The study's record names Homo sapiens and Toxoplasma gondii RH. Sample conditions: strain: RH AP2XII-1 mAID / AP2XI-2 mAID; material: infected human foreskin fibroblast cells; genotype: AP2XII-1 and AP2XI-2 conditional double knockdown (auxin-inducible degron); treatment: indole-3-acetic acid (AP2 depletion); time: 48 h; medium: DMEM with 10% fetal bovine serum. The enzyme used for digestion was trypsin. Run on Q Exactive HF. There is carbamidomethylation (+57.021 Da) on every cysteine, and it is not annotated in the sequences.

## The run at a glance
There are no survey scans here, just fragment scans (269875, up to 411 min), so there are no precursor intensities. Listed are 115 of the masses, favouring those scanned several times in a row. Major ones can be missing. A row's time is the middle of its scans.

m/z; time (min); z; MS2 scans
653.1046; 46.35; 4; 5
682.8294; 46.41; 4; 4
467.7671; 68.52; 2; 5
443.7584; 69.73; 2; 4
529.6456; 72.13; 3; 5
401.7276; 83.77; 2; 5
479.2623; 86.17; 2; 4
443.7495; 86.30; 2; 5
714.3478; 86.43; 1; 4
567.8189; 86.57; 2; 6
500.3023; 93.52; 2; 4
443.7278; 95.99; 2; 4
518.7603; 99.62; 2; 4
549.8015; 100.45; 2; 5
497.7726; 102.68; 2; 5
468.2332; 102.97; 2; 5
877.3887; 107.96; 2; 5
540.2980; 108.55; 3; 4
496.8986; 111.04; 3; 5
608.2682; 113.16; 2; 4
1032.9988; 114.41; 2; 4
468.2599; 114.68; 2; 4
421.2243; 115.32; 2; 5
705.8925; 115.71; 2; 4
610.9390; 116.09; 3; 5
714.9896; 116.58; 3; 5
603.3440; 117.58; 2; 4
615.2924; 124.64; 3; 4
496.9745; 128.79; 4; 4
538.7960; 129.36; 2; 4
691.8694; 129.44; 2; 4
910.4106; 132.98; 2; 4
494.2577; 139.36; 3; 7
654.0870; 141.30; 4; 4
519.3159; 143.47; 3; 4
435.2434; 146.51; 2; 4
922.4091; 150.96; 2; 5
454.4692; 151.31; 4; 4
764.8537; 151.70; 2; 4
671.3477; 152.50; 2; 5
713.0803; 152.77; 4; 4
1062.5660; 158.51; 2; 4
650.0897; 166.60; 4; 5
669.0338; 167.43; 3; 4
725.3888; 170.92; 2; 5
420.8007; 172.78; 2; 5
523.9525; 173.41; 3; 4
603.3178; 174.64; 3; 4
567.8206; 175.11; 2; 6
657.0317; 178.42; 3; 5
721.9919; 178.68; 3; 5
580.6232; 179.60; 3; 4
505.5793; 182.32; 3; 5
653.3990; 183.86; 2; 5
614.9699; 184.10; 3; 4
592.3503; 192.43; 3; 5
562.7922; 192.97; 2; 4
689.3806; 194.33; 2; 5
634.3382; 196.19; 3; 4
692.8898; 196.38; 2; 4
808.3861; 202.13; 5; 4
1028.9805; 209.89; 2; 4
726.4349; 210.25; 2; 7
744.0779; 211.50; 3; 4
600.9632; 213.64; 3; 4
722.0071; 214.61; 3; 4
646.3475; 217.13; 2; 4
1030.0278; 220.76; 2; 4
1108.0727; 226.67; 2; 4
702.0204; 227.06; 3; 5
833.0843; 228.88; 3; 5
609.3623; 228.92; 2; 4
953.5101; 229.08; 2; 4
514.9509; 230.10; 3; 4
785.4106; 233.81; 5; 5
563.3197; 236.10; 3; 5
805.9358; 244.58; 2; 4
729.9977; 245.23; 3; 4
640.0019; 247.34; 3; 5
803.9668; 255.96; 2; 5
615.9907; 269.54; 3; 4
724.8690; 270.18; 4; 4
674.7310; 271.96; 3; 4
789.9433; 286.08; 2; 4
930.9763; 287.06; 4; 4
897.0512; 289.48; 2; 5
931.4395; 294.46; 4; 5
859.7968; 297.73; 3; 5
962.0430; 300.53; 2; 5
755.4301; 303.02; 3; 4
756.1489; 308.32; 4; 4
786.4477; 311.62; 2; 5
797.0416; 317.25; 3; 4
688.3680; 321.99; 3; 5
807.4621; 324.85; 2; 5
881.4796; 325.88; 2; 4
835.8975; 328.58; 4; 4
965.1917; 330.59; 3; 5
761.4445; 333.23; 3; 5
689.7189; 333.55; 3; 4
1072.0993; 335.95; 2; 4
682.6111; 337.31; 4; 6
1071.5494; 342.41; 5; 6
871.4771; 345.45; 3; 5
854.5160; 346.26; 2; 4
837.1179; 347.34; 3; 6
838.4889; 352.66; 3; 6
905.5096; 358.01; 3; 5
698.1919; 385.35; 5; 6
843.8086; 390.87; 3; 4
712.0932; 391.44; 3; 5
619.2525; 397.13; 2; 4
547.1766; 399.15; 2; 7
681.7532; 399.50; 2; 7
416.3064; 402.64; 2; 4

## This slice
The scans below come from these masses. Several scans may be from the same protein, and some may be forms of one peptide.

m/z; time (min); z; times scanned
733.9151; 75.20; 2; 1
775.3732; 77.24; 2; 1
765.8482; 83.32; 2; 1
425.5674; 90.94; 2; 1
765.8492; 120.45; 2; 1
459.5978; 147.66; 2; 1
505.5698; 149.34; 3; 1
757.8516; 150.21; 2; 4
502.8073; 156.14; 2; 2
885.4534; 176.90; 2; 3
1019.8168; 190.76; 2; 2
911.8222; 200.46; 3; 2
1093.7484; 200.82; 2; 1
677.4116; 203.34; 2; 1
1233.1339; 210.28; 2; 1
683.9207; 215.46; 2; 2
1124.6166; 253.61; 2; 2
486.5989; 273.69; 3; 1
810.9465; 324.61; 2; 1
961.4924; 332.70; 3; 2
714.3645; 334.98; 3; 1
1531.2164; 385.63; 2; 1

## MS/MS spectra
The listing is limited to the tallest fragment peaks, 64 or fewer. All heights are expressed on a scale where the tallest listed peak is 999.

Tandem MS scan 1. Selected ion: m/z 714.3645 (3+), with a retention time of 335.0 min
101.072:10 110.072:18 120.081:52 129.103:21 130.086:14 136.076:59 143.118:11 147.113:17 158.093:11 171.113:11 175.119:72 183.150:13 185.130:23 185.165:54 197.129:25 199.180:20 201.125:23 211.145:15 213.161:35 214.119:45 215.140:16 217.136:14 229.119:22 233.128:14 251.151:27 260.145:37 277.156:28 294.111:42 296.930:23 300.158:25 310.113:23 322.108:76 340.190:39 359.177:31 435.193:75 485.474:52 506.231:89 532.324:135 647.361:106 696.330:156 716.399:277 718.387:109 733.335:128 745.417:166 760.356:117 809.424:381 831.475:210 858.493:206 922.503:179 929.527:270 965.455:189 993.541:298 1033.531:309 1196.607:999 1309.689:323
Peaks accounted for: y1 at 175.12, y4 at 532.32, y5 at 647.36, y6 at 718.39, y7 at 831.48, y9 at 1033.53, y10 at 1196.61, y11 at 1309.69, b2 at 213.16, y1-NH3 at 158.09, a2 at 185.17, int LA at 185.13, int DL-CO at 201.13, int DL at 229.12, int HL at 251.15, int LY at 277.16, int DLA at 300.16, int GDH at 310.11, imm H at 110.07, imm F at 120.08, imm Y at 136.08
Best hit: VLYFGDHLYSDLADLMLR
Conf.: 0.99
Source protein: 5'-nucleotidase domain-containing protein 2 (NT5DC2, Q9H857, Homo sapiens)

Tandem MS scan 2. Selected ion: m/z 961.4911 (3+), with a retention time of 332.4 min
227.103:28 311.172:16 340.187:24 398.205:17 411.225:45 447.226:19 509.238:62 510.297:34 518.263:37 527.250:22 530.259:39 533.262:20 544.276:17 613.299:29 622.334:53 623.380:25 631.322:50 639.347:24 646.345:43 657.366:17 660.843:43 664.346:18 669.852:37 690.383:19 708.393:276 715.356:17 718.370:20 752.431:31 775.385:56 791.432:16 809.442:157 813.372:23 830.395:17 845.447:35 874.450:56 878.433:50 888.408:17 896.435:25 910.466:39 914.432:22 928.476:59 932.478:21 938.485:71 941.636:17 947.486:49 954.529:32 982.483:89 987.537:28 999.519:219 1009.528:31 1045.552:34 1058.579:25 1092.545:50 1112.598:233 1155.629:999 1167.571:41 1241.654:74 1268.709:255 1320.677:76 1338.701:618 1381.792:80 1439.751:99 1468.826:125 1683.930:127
Peaks accounted for: y3 at 411.23, y4 at 510.30, y6 at 708.39, y7 at 809.44, y8 at 999.52, y9 at 1112.60, y10 at 1241.65, y11 at 1338.70, y11++ at 669.85, y12 at 1439.75, b4 at 447.23, b5 at 518.26, b9 at 947.49, b11 at 1167.57, y6-H2O at 690.38, y7-H2O at 791.43, y8-NH3 at 982.48, y11-H2O at 1320.68, y11-H2O++ at 660.84, b10-H2O at 1092.55, int PE at 227.10, int PEL at 340.19, int PELW[+3.9949] at 530.26
Best hit: ALFDALSQTYGYLTPELW[+3.9949]TPTVYTK
Conf.: 0.90
Source protein: Small ribosomal subunit protein uS5 (BN1205_106930, B9PZF2, Toxoplasma gondii)

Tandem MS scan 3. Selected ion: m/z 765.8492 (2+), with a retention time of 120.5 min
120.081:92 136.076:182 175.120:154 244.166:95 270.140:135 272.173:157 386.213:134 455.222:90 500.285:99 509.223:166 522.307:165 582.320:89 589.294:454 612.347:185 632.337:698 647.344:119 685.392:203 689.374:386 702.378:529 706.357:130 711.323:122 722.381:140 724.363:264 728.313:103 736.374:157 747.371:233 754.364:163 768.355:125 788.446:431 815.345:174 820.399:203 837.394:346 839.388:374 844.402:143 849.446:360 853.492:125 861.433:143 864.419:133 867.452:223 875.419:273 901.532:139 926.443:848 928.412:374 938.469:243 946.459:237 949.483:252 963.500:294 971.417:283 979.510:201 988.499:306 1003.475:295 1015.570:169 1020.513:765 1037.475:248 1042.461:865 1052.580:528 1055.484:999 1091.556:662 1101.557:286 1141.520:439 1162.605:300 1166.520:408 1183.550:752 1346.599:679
Peaks accounted for: y1 at 175.12, y4 at 522.31, y6 at 724.36, y7 at 926.44, y8 at 1055.48, y9 at 1183.55, y10 at 1346.60, y6-H2O at 706.36, y8-H2O at 1037.48, y9-NH3 at 1166.52, imm Y at 136.08
Best hit: SPYQEW[+15.9949]SDYLAR
Conf.: 0.90
Source protein: Small ribosomal subunit protein uS5 (BN1205_106930, B9PZF2, Toxoplasma gondii)

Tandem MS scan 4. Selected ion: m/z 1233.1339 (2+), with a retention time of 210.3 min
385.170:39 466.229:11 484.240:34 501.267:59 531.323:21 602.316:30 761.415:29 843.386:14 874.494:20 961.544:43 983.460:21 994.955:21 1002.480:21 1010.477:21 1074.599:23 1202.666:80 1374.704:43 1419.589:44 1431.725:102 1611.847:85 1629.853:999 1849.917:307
Peaks accounted for: y5 at 531.32, y7 at 761.42, y8 at 874.49, y9 at 961.54, y10 at 1074.60, y11 at 1202.67, y13 at 1374.70, y14 at 1431.73, y16 at 1629.85, y18 at 1849.92, y16-H2O at 1611.85, b4-H2O at 385.17, b5-H2O at 484.24
Best hit: DSVTVLGYPTGGDQLSITEGIVSR via the M+1 peak
Conf.: 0.90
Source protein: Trypsin domain-containing protein (TGVEG_262920, V4YUS0, Toxoplasma gondii)

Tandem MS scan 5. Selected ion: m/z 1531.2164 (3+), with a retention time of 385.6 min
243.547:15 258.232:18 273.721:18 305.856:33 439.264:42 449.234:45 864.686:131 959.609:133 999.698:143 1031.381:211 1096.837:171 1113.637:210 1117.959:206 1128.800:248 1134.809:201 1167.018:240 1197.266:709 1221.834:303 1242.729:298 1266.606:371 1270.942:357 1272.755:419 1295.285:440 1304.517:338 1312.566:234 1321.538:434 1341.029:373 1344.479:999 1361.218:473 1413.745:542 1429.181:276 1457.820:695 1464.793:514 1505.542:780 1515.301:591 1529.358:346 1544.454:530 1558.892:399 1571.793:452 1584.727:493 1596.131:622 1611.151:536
Peaks accounted for: no ion series assigned
Best hit: no peptide assigned

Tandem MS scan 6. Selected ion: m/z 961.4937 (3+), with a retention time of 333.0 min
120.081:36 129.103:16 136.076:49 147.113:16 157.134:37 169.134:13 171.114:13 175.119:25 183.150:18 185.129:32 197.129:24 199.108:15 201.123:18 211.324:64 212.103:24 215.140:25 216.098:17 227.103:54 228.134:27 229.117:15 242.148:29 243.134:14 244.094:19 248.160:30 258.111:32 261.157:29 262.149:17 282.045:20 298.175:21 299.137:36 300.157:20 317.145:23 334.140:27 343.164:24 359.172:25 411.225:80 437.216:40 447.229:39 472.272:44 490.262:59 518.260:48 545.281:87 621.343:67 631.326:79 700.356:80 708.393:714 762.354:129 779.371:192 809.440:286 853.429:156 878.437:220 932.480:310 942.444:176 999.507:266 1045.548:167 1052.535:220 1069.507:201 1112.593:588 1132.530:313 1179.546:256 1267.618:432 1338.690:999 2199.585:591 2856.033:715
Peaks accounted for: y1 at 147.11, y2 at 248.16, y3 at 411.23, y6 at 708.39, y7 at 809.44, y8 at 999.51, y9 at 1112.59, y11 at 1338.69, b2 at 185.13, b4 at 447.23, b5 at 518.26, y1-H2O at 129.10, y15-NH3++ at 878.44, y22-NH3++ at 1267.62, b7-H2O at 700.36, a2 at 157.13, a5 at 490.26, int TP-CO at 171.11, int LT-H2O at 197.13, int TP at 199.11, int LS at 201.12, int LT at 215.14, int SQ at 216.10, int PE at 227.10, int EL at 243.13, int LF at 261.16, int PTV at 298.18, int SQT-H2O at 299.14, int DAL at 300.16, int SQT at 317.15, int FDA at 334.14, imm F at 120.08, imm Y at 136.08
Best hit: ALFDALSQTYGYLTPELW[+3.9949]TPTVYTK
Conf.: 0.40
Source protein: Small ribosomal subunit protein uS5 (BN1205_106930, B9PZF2, Toxoplasma gondii), if the peptide is right

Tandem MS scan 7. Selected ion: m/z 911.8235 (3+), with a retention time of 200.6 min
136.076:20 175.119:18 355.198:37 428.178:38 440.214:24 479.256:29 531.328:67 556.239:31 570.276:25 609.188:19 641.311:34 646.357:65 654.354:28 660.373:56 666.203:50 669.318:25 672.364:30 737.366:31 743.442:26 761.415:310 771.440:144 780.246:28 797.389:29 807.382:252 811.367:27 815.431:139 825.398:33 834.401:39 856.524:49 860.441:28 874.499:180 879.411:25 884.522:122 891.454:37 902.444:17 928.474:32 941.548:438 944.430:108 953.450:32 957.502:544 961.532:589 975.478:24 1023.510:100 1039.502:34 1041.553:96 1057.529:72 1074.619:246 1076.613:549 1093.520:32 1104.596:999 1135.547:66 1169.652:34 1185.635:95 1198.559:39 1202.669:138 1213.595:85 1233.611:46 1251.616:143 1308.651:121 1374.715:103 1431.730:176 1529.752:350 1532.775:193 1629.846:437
Peaks accounted for: y1 at 175.12, y5 at 531.33, y6 at 660.37, y7 at 761.42, y8 at 874.50, y9 at 961.53, y10 at 1074.62, y11 at 1202.67, y13 at 1374.72, y14 at 1431.73, y15 at 1532.78, y16 at 1629.85, y16++ at 815.43, b6 at 672.36, b7 at 771.44, b8 at 884.52, b9 at 941.55, b10 at 1104.60, y11-NH3 at 1185.64, b6-H2O at 654.35, a7 at 743.44, a8 at 856.52, a10 at 1076.61, int PTGGD at 428.18, int PTGGDQ at 556.24, imm Y at 136.08
Best hit: LRDSVTVLGYPTGGDQLSITEGIVSR
Conf.: 0.99
Source protein: Trypsin domain-containing protein (TGVEG_262920, V4YUS0, Toxoplasma gondii)

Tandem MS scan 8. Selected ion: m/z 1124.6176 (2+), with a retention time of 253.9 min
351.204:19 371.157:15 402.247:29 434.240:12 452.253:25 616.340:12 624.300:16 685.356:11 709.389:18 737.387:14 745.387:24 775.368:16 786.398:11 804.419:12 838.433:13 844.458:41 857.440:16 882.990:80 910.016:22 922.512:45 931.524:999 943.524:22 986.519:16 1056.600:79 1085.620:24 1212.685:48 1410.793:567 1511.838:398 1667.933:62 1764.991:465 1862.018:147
Peaks accounted for: y3 at 402.25, y5 at 616.34, y6 at 745.39, y7 at 844.46, y8 at 943.52, y9 at 1056.60, y11 at 1212.69, y13 at 1410.79, y14 at 1511.84, y16 at 1667.93, y17 at 1764.99, y17++ at 882.99, y18 at 1862.02, y18++ at 931.52, b8 at 737.39, b9 at 838.43, y18-H2O++ at 922.51, a8 at 709.39, int PPGV at 351.20, int PPGVT at 452.25
Best hit: ASDLPPGVTPTGVLVVEVDNLR
Conf.: 0.99
Source protein: Trypsin domain-containing protein (TGVEG_262920, V4YUS0, Toxoplasma gondii)

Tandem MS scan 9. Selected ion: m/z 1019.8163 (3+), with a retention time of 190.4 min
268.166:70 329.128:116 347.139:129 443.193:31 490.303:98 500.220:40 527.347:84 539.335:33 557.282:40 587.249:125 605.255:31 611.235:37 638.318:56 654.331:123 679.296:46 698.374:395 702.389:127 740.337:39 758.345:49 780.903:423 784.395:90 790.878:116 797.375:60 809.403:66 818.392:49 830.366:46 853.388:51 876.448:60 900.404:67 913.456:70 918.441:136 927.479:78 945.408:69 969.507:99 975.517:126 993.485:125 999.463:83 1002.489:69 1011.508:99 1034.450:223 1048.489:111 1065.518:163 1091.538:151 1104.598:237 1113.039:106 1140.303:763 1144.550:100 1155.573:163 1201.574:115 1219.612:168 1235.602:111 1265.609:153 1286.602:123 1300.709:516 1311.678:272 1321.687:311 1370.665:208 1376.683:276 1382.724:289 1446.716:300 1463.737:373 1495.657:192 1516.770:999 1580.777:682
Peaks accounted for: no ion series assigned
Best hit: none found

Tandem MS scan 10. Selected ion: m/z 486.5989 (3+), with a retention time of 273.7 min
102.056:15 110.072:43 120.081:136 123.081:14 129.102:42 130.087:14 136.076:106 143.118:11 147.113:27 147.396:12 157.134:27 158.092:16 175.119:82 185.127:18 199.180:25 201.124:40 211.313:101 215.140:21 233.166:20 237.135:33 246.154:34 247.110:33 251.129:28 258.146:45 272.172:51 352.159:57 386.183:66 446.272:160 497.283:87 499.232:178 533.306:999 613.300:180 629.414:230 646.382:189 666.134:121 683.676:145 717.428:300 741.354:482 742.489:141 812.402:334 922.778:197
Peaks accounted for: y1 at 175.12, y4 at 446.27, y5 at 533.31, y6 at 646.38, y7 at 717.43, b2 at 237.14, b3 at 352.16, b4 at 499.23, b6 at 741.35, b7 at 812.40, y1-NH3 at 158.09, y5-H2O++ at 258.15, int AI-CO at 157.13, int AI at 185.13, int IS at 201.12, imm E at 102.06, imm H at 110.07, imm F at 120.08
Best hit: HVDFLEAISSALR
Conf.: 0.99
Source protein: HEAT repeat-containing protein 3 (HEATR3, Q7Z4Q2, Homo sapiens)

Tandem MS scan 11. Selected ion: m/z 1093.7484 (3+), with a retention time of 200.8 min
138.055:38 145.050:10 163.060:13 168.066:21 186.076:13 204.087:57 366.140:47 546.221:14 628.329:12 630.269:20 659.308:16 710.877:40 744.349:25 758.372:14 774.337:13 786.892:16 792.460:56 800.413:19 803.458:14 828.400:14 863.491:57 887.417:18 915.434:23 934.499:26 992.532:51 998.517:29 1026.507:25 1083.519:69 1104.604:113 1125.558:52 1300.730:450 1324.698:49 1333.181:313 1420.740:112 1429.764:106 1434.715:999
Peaks accounted for: no ion series assigned
Best hit: no peptide assigned

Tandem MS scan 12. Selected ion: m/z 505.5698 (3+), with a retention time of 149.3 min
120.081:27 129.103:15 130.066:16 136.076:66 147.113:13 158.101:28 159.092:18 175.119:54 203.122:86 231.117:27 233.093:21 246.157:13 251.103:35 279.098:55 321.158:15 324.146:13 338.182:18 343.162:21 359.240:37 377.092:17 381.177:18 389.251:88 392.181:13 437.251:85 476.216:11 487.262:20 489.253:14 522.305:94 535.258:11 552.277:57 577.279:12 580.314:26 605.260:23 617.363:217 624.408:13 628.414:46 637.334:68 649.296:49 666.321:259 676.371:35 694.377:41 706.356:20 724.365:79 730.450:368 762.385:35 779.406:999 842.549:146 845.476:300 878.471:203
Against scan 3, this peptide measures about 16.00 Da lighter. Shared peaks include scan 3's y1, y4 and y6.
Peaks accounted for: y1 at 175.12, y2 at 246.16, y3 at 359.24, y4 at 522.31, y5 at 637.33, y6 at 724.37, b4 at 476.22, b5 at 605.26, y6-H2O at 706.36, imm Y at 136.08, imm W at 159.09
Best hit: SPYQEWSDYLAR
Conf.: 0.90
Source protein: Small ribosomal subunit protein uS5 (BN1205_106930, B9PZF2, Toxoplasma gondii)
Further peaks fit a co-eluting peptide: YDLLDLTR [z=2] - b2 at 279.10, y3 at 389.25, b3 at 392.18, y5 at 617.36, y6 at 730.45, y7 at 845.48

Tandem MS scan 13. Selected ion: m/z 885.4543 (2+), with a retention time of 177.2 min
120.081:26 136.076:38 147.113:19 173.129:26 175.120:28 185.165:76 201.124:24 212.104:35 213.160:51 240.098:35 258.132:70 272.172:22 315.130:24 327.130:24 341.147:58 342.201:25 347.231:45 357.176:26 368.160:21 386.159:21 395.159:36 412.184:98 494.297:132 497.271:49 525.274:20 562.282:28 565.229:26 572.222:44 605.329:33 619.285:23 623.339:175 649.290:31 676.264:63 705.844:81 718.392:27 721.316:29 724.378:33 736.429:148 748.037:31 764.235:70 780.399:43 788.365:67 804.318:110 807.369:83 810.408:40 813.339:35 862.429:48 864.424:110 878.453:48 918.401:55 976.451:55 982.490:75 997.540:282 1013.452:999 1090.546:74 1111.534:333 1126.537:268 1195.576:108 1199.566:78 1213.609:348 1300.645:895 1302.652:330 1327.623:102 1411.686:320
Peaks accounted for: y1 at 147.11, y3 at 347.23, y4 at 494.30, y5 at 623.34, y6 at 736.43, y8 at 997.54, y10 at 1213.61, y11 at 1300.65, b2 at 213.16, b3 at 342.20, y5-H2O at 605.33, y12-NH3 at 1411.69, y12-H2O++ at 705.84, a2 at 185.17, int TV-CO at 173.13, int TV at 201.12, int VEQ at 357.18, imm F at 120.08
Best hit: IVEQSTDNFLEFTVK
Conf.: 0.99
Source protein: Trypsin domain-containing protein (TGVEG_262920, V4YUS0, Toxoplasma gondii)

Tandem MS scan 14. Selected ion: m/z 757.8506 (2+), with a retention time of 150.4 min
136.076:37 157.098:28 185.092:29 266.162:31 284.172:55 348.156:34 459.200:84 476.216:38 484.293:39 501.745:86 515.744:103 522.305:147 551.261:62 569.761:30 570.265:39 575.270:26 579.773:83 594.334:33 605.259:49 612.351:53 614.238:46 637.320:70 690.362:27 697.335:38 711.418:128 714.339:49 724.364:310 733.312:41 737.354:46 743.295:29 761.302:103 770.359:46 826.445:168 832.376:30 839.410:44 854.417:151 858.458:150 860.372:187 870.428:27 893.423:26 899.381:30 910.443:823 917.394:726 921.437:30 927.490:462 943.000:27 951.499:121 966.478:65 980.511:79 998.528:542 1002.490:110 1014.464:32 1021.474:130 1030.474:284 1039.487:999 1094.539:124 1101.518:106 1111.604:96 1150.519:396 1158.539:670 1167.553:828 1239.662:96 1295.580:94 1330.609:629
The same neutral mass as scan 12, at another charge. Recurring here: that scan's b4, b5, y4 and y6.
Peaks accounted for: y4 at 522.31, y6 at 724.36, y7 at 910.44, y8 at 1039.49, y9 at 1167.55, y10 at 1330.61, y11++ at 714.34, b2 at 185.09, b3 at 348.16, b4 at 476.22, b5 at 605.26, y7-NH3 at 893.42, y8-H2O at 1021.47, y9-NH3 at 1150.52, y9-H2O++ at 575.27, a2 at 157.10, imm Y at 136.08
Best hit: SPYQEWSDYLAR
Conf.: 0.99
Source protein: Small ribosomal subunit protein uS5 (BN1205_106930, B9PZF2, Toxoplasma gondii)

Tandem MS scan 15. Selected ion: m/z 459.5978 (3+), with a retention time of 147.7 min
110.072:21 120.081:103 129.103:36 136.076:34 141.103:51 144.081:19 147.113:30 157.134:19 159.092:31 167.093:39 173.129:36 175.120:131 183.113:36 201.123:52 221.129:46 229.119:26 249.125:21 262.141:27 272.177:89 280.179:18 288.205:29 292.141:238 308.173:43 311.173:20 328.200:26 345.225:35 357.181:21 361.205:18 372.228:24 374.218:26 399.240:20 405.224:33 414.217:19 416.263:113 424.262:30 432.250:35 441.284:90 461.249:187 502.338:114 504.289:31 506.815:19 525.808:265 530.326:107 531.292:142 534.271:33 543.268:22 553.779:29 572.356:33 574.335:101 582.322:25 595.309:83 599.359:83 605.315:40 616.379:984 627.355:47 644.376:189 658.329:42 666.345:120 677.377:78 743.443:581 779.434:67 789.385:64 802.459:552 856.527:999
Peaks accounted for: no ion series assigned
Best hit: no reliable match

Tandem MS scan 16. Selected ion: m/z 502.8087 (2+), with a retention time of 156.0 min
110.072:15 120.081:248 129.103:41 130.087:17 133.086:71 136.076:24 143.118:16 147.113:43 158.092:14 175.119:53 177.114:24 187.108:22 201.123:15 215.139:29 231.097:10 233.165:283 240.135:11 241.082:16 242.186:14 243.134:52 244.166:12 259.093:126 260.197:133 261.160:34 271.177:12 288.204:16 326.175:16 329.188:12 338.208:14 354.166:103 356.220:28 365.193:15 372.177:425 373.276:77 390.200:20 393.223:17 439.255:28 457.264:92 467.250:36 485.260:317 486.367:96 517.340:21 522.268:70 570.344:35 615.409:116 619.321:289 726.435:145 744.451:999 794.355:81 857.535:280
Peaks accounted for: y1 at 147.11, y2 at 260.20, y4 at 486.37, y5 at 615.41, y6 at 744.45, y7 at 857.54, b2 at 261.16, b3 at 390.20, y1-H2O at 129.10, y1-NH3 at 130.09, y2-H2O at 242.19, y6-H2O at 726.44, a2 at 233.17, int IE-CO at 215.14, int EE-CO at 231.10, int EE-H2O at 241.08, int IE at 243.13, int EE at 259.09, int ELI-H2O at 338.21, int IEE-H2O at 354.17, int ELI at 356.22, int IEE at 372.18, int IEEL at 485.26, imm F at 120.08
Best hit: FIEELILK
Conf.: 0.50
Other possibilities: FLEEIILK (0.50)
Mass alone cannot separate the I and L versions.
Source protein: Putative transmembrane protein (BN1205_004000, B9PQZ3, Toxoplasma gondii)

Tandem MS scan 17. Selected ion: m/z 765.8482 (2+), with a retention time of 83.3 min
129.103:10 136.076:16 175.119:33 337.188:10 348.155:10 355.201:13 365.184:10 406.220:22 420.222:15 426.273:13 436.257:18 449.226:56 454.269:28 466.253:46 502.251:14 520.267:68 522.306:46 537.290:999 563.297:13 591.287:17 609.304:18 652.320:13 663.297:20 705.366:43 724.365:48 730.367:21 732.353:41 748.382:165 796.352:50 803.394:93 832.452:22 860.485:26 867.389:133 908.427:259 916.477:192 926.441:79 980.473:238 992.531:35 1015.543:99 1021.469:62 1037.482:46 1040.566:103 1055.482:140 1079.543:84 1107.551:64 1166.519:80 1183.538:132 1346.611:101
The same precursor as scan 3, but 37 min earlier. The peaks in common include that scan's y1, y4, y6, y7, y8, y9 and y10.
Peaks accounted for: y1 at 175.12, y4 at 522.31, y6 at 724.37, y7 at 926.44, y8 at 1055.48, y9 at 1183.54, y10 at 1346.61, b3 at 348.16, y7-H2O at 908.43, y8-H2O at 1037.48, y9-NH3 at 1166.52, imm Y at 136.08
Best hit: SPYQEW[+15.9949]SDYLAR
Conf.: 0.90
Source protein: Small ribosomal subunit protein uS5 (BN1205_106930, B9PZF2, Toxoplasma gondii)

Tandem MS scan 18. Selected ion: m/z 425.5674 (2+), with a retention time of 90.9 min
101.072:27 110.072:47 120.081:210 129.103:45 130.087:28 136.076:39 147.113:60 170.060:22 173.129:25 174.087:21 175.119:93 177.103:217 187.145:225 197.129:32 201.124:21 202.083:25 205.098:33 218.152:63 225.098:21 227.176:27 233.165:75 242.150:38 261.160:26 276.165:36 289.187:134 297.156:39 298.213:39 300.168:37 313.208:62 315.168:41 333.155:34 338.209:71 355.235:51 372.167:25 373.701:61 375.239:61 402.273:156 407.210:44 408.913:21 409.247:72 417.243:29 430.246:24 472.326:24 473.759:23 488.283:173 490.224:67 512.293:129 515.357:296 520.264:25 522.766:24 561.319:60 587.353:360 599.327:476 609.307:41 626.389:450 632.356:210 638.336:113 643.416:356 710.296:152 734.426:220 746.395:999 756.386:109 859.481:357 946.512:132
Peaks accounted for: no ion series assigned
Best hit: unidentified
A peptide near this m/z would explain some peaks: TINSLFSHVTR [z=3] - y1 at 175.12, y2 at 276.17, y4 at 512.29, y5 at 599.33, y6 at 746.40, y7 at 859.48, y8 at 946.51

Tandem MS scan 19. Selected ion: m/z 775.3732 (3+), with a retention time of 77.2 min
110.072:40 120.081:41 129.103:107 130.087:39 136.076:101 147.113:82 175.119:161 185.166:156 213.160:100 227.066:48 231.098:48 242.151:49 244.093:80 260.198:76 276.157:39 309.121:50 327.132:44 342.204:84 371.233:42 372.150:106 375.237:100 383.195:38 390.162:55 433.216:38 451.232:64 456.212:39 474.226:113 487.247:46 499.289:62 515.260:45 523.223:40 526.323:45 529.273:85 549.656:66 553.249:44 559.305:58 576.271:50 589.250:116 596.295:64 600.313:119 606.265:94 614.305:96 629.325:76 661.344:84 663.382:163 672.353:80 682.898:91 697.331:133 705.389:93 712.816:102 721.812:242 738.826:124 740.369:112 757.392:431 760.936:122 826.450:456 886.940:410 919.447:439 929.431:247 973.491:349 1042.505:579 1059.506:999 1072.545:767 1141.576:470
Peaks accounted for: no ion series assigned
Best hit: unassigned

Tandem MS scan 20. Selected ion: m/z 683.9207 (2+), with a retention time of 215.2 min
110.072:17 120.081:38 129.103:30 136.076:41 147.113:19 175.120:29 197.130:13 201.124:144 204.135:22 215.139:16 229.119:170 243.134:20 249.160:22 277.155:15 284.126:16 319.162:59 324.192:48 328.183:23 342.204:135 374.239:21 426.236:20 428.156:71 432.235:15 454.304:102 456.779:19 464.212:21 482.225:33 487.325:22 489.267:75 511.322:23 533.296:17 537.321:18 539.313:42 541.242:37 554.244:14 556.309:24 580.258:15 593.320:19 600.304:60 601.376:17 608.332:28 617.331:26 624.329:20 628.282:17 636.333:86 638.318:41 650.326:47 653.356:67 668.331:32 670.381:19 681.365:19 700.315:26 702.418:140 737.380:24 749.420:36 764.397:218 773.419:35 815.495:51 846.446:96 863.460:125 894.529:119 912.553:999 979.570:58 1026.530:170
Peaks accounted for: y1 at 147.11, y3 at 374.24, y4 at 487.33, y5 at 601.38, y6 at 702.42, y7 at 815.50, y8 at 912.55, y8++ at 456.78, b2 at 229.12, b3 at 342.20, y1-H2O at 129.10, b3-H2O at 324.19, a2 at 201.12, int IT-H2O at 197.13, int IT at 215.14, int PITN at 426.24
Best hit: EVLLPITNLNLK
Conf.: 0.99
Source protein: Trypsin domain-containing protein (TGVEG_262920, V4YUS0, Toxoplasma gondii)
Further peaks fit a co-eluting peptide: DILYVFQGIDGK [z=2] - y2 at 204.14, y3 at 319.16, y5 at 489.27, y6 at 617.33, y7 at 764.40, y8 at 863.46, y9 at 1026.53

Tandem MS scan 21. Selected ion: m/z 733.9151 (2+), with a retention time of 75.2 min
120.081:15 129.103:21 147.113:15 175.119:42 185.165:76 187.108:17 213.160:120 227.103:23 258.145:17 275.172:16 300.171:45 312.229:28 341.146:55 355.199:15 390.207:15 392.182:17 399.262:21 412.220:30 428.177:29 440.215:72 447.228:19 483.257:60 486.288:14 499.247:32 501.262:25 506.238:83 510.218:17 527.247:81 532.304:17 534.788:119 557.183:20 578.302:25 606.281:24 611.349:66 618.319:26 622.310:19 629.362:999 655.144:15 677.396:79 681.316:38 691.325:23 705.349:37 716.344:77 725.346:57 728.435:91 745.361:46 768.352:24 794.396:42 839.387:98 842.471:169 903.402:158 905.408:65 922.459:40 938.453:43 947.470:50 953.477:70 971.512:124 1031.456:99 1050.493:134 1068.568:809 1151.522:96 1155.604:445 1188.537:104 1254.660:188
Peaks accounted for: y1 at 147.11, y2 at 275.17, y5 at 532.30, y6 at 629.36, y7 at 728.44, y8 at 842.47, y9 at 971.51, y10 at 1068.57, y10++ at 534.79, y11 at 1155.60, y11++ at 578.30, y12 at 1254.66, b2 at 213.16, b3 at 312.23, b4 at 399.26, y1-H2O at 129.10, y2-NH3 at 258.15, y6-H2O at 611.35, a2 at 185.17, int VS at 187.11, int PE at 227.10, int PEN at 341.15, int PGSI at 355.20, int SPEN at 428.18, int PENV at 440.22, int PGSIQ at 483.26
Best hit: VLVSPENVPGSIQK
Conf.: 0.99
Source protein: Trypsin domain-containing protein (TGVEG_262920, V4YUS0, Toxoplasma gondii)

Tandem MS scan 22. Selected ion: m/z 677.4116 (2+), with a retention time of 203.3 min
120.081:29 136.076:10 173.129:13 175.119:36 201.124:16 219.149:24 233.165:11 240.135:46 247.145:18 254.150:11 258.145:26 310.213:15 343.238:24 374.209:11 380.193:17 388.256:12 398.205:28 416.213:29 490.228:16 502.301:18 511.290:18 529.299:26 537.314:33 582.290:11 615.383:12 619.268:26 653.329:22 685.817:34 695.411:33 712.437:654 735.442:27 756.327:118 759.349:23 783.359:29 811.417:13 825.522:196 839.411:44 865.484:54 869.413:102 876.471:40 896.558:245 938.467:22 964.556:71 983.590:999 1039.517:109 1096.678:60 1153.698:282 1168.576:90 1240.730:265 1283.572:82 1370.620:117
Peaks accounted for: y1 at 175.12, y4 at 502.30, y5 at 615.38, y6 at 712.44, y7 at 825.52, y8 at 896.56, y9 at 983.59, y10 at 1096.68, y11 at 1153.70, y12 at 1240.73, b2 at 201.12, b3 at 258.15, b6 at 529.30, y6-NH3 at 695.41, b3-H2O at 240.14, b6-H2O at 511.29, a2 at 173.13, int PIV at 310.21
Best hit: ISGISALPIVLDR
Conf.: 0.99
Source protein: Trypsin domain-containing protein (TGVEG_262920, V4YUS0, Toxoplasma gondii)

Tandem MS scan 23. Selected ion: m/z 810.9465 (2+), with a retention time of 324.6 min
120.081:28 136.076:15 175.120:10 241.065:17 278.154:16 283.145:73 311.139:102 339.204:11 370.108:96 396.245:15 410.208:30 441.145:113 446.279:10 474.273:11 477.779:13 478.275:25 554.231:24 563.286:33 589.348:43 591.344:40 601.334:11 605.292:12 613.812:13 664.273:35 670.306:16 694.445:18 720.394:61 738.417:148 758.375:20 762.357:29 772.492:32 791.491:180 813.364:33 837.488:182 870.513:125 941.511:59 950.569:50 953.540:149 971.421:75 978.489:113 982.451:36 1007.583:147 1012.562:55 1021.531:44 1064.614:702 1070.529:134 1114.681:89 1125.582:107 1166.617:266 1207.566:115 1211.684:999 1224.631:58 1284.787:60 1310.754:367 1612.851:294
Peaks accounted for: y1 at 175.12, y5 at 591.34, y6 at 738.42, y7 at 837.49, y8 at 950.57, y9 at 1007.58, y10 at 1064.61, y11 at 1211.68, y12 at 1310.75, b2 at 311.14, b3 at 410.21, a2 at 283.15, imm F at 120.08, imm Y at 136.08
Best hit: YFVFGGLVFTTLTR
Conf.: 0.99
Source protein: Trypsin domain-containing protein (TGVEG_262920, V4YUS0, Toxoplasma gondii)

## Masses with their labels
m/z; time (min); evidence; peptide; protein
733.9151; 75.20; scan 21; VLVSPENVPGSIQK; Trypsin domain-containing protein (V4YUS0)
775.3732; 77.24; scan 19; not assigned; -
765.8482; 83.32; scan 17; SPYQEW[+15.9949]SDYLAR; Small ribosomal subunit protein uS5 (B9PZF2)
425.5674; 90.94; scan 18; not assigned; -
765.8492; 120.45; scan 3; SPYQEW[+15.9949]SDYLAR; Small ribosomal subunit protein uS5 (B9PZF2)
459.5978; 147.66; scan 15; not assigned; -
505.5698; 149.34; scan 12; SPYQEWSDYLAR; Small ribosomal subunit protein uS5 (B9PZF2)
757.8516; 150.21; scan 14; SPYQEWSDYLAR; Small ribosomal subunit protein uS5 (B9PZF2)
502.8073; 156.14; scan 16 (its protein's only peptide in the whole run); FIEELILK (I or L uncertain); Putative transmembrane protein (B9PQZ3) (rests on one peptide)
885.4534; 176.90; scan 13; IVEQSTDNFLEFTVK; Trypsin domain-containing protein (V4YUS0)
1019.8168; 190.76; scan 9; not assigned; -
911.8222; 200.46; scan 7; LRDSVTVLGYPTGGDQLSITEGIVSR; Trypsin domain-containing protein (V4YUS0)
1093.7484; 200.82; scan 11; not assigned; -
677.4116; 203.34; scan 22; ISGISALPIVLDR; Trypsin domain-containing protein (V4YUS0)
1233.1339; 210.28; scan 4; DSVTVLGYPTGGDQLSITEGIVSR via the M+1 peak; Trypsin domain-containing protein (V4YUS0)
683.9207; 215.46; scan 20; EVLLPITNLNLK; Trypsin domain-containing protein (V4YUS0)
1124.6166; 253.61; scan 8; ASDLPPGVTPTGVLVVEVDNLR; Trypsin domain-containing protein (V4YUS0)
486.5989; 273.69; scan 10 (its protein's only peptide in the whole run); HVDFLEAISSALR; HEATR3 (rests on one peptide)
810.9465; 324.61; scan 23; YFVFGGLVFTTLTR; Trypsin domain-containing protein (V4YUS0)
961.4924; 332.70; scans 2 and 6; ALFDALSQTYGYLTPELW[+3.9949]TPTVYTK; Small ribosomal subunit protein uS5 (B9PZF2)
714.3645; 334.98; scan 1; VLYFGDHLYSDLADLMLR; NT5DC2
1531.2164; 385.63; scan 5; not assigned; -

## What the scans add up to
- Scans 2, 3, 12, 14 and 17: 2 peptides of Small ribosomal subunit protein uS5 (BN1205_106930, B9PZF2, Toxoplasma gondii). These scans cover residues 221-257 of its 269 residues. Scan 6 may belong here too.
- Scans 4, 7, 8, 13, 20, 21, 22 and 23: 8 peptides of Trypsin domain-containing protein (TGVEG_262920, V4YUS0, Toxoplasma gondii). These scans cover residues 266-291, 393-414, 677-690, 814-825, 837-850 and 921-948 of its 972 residues.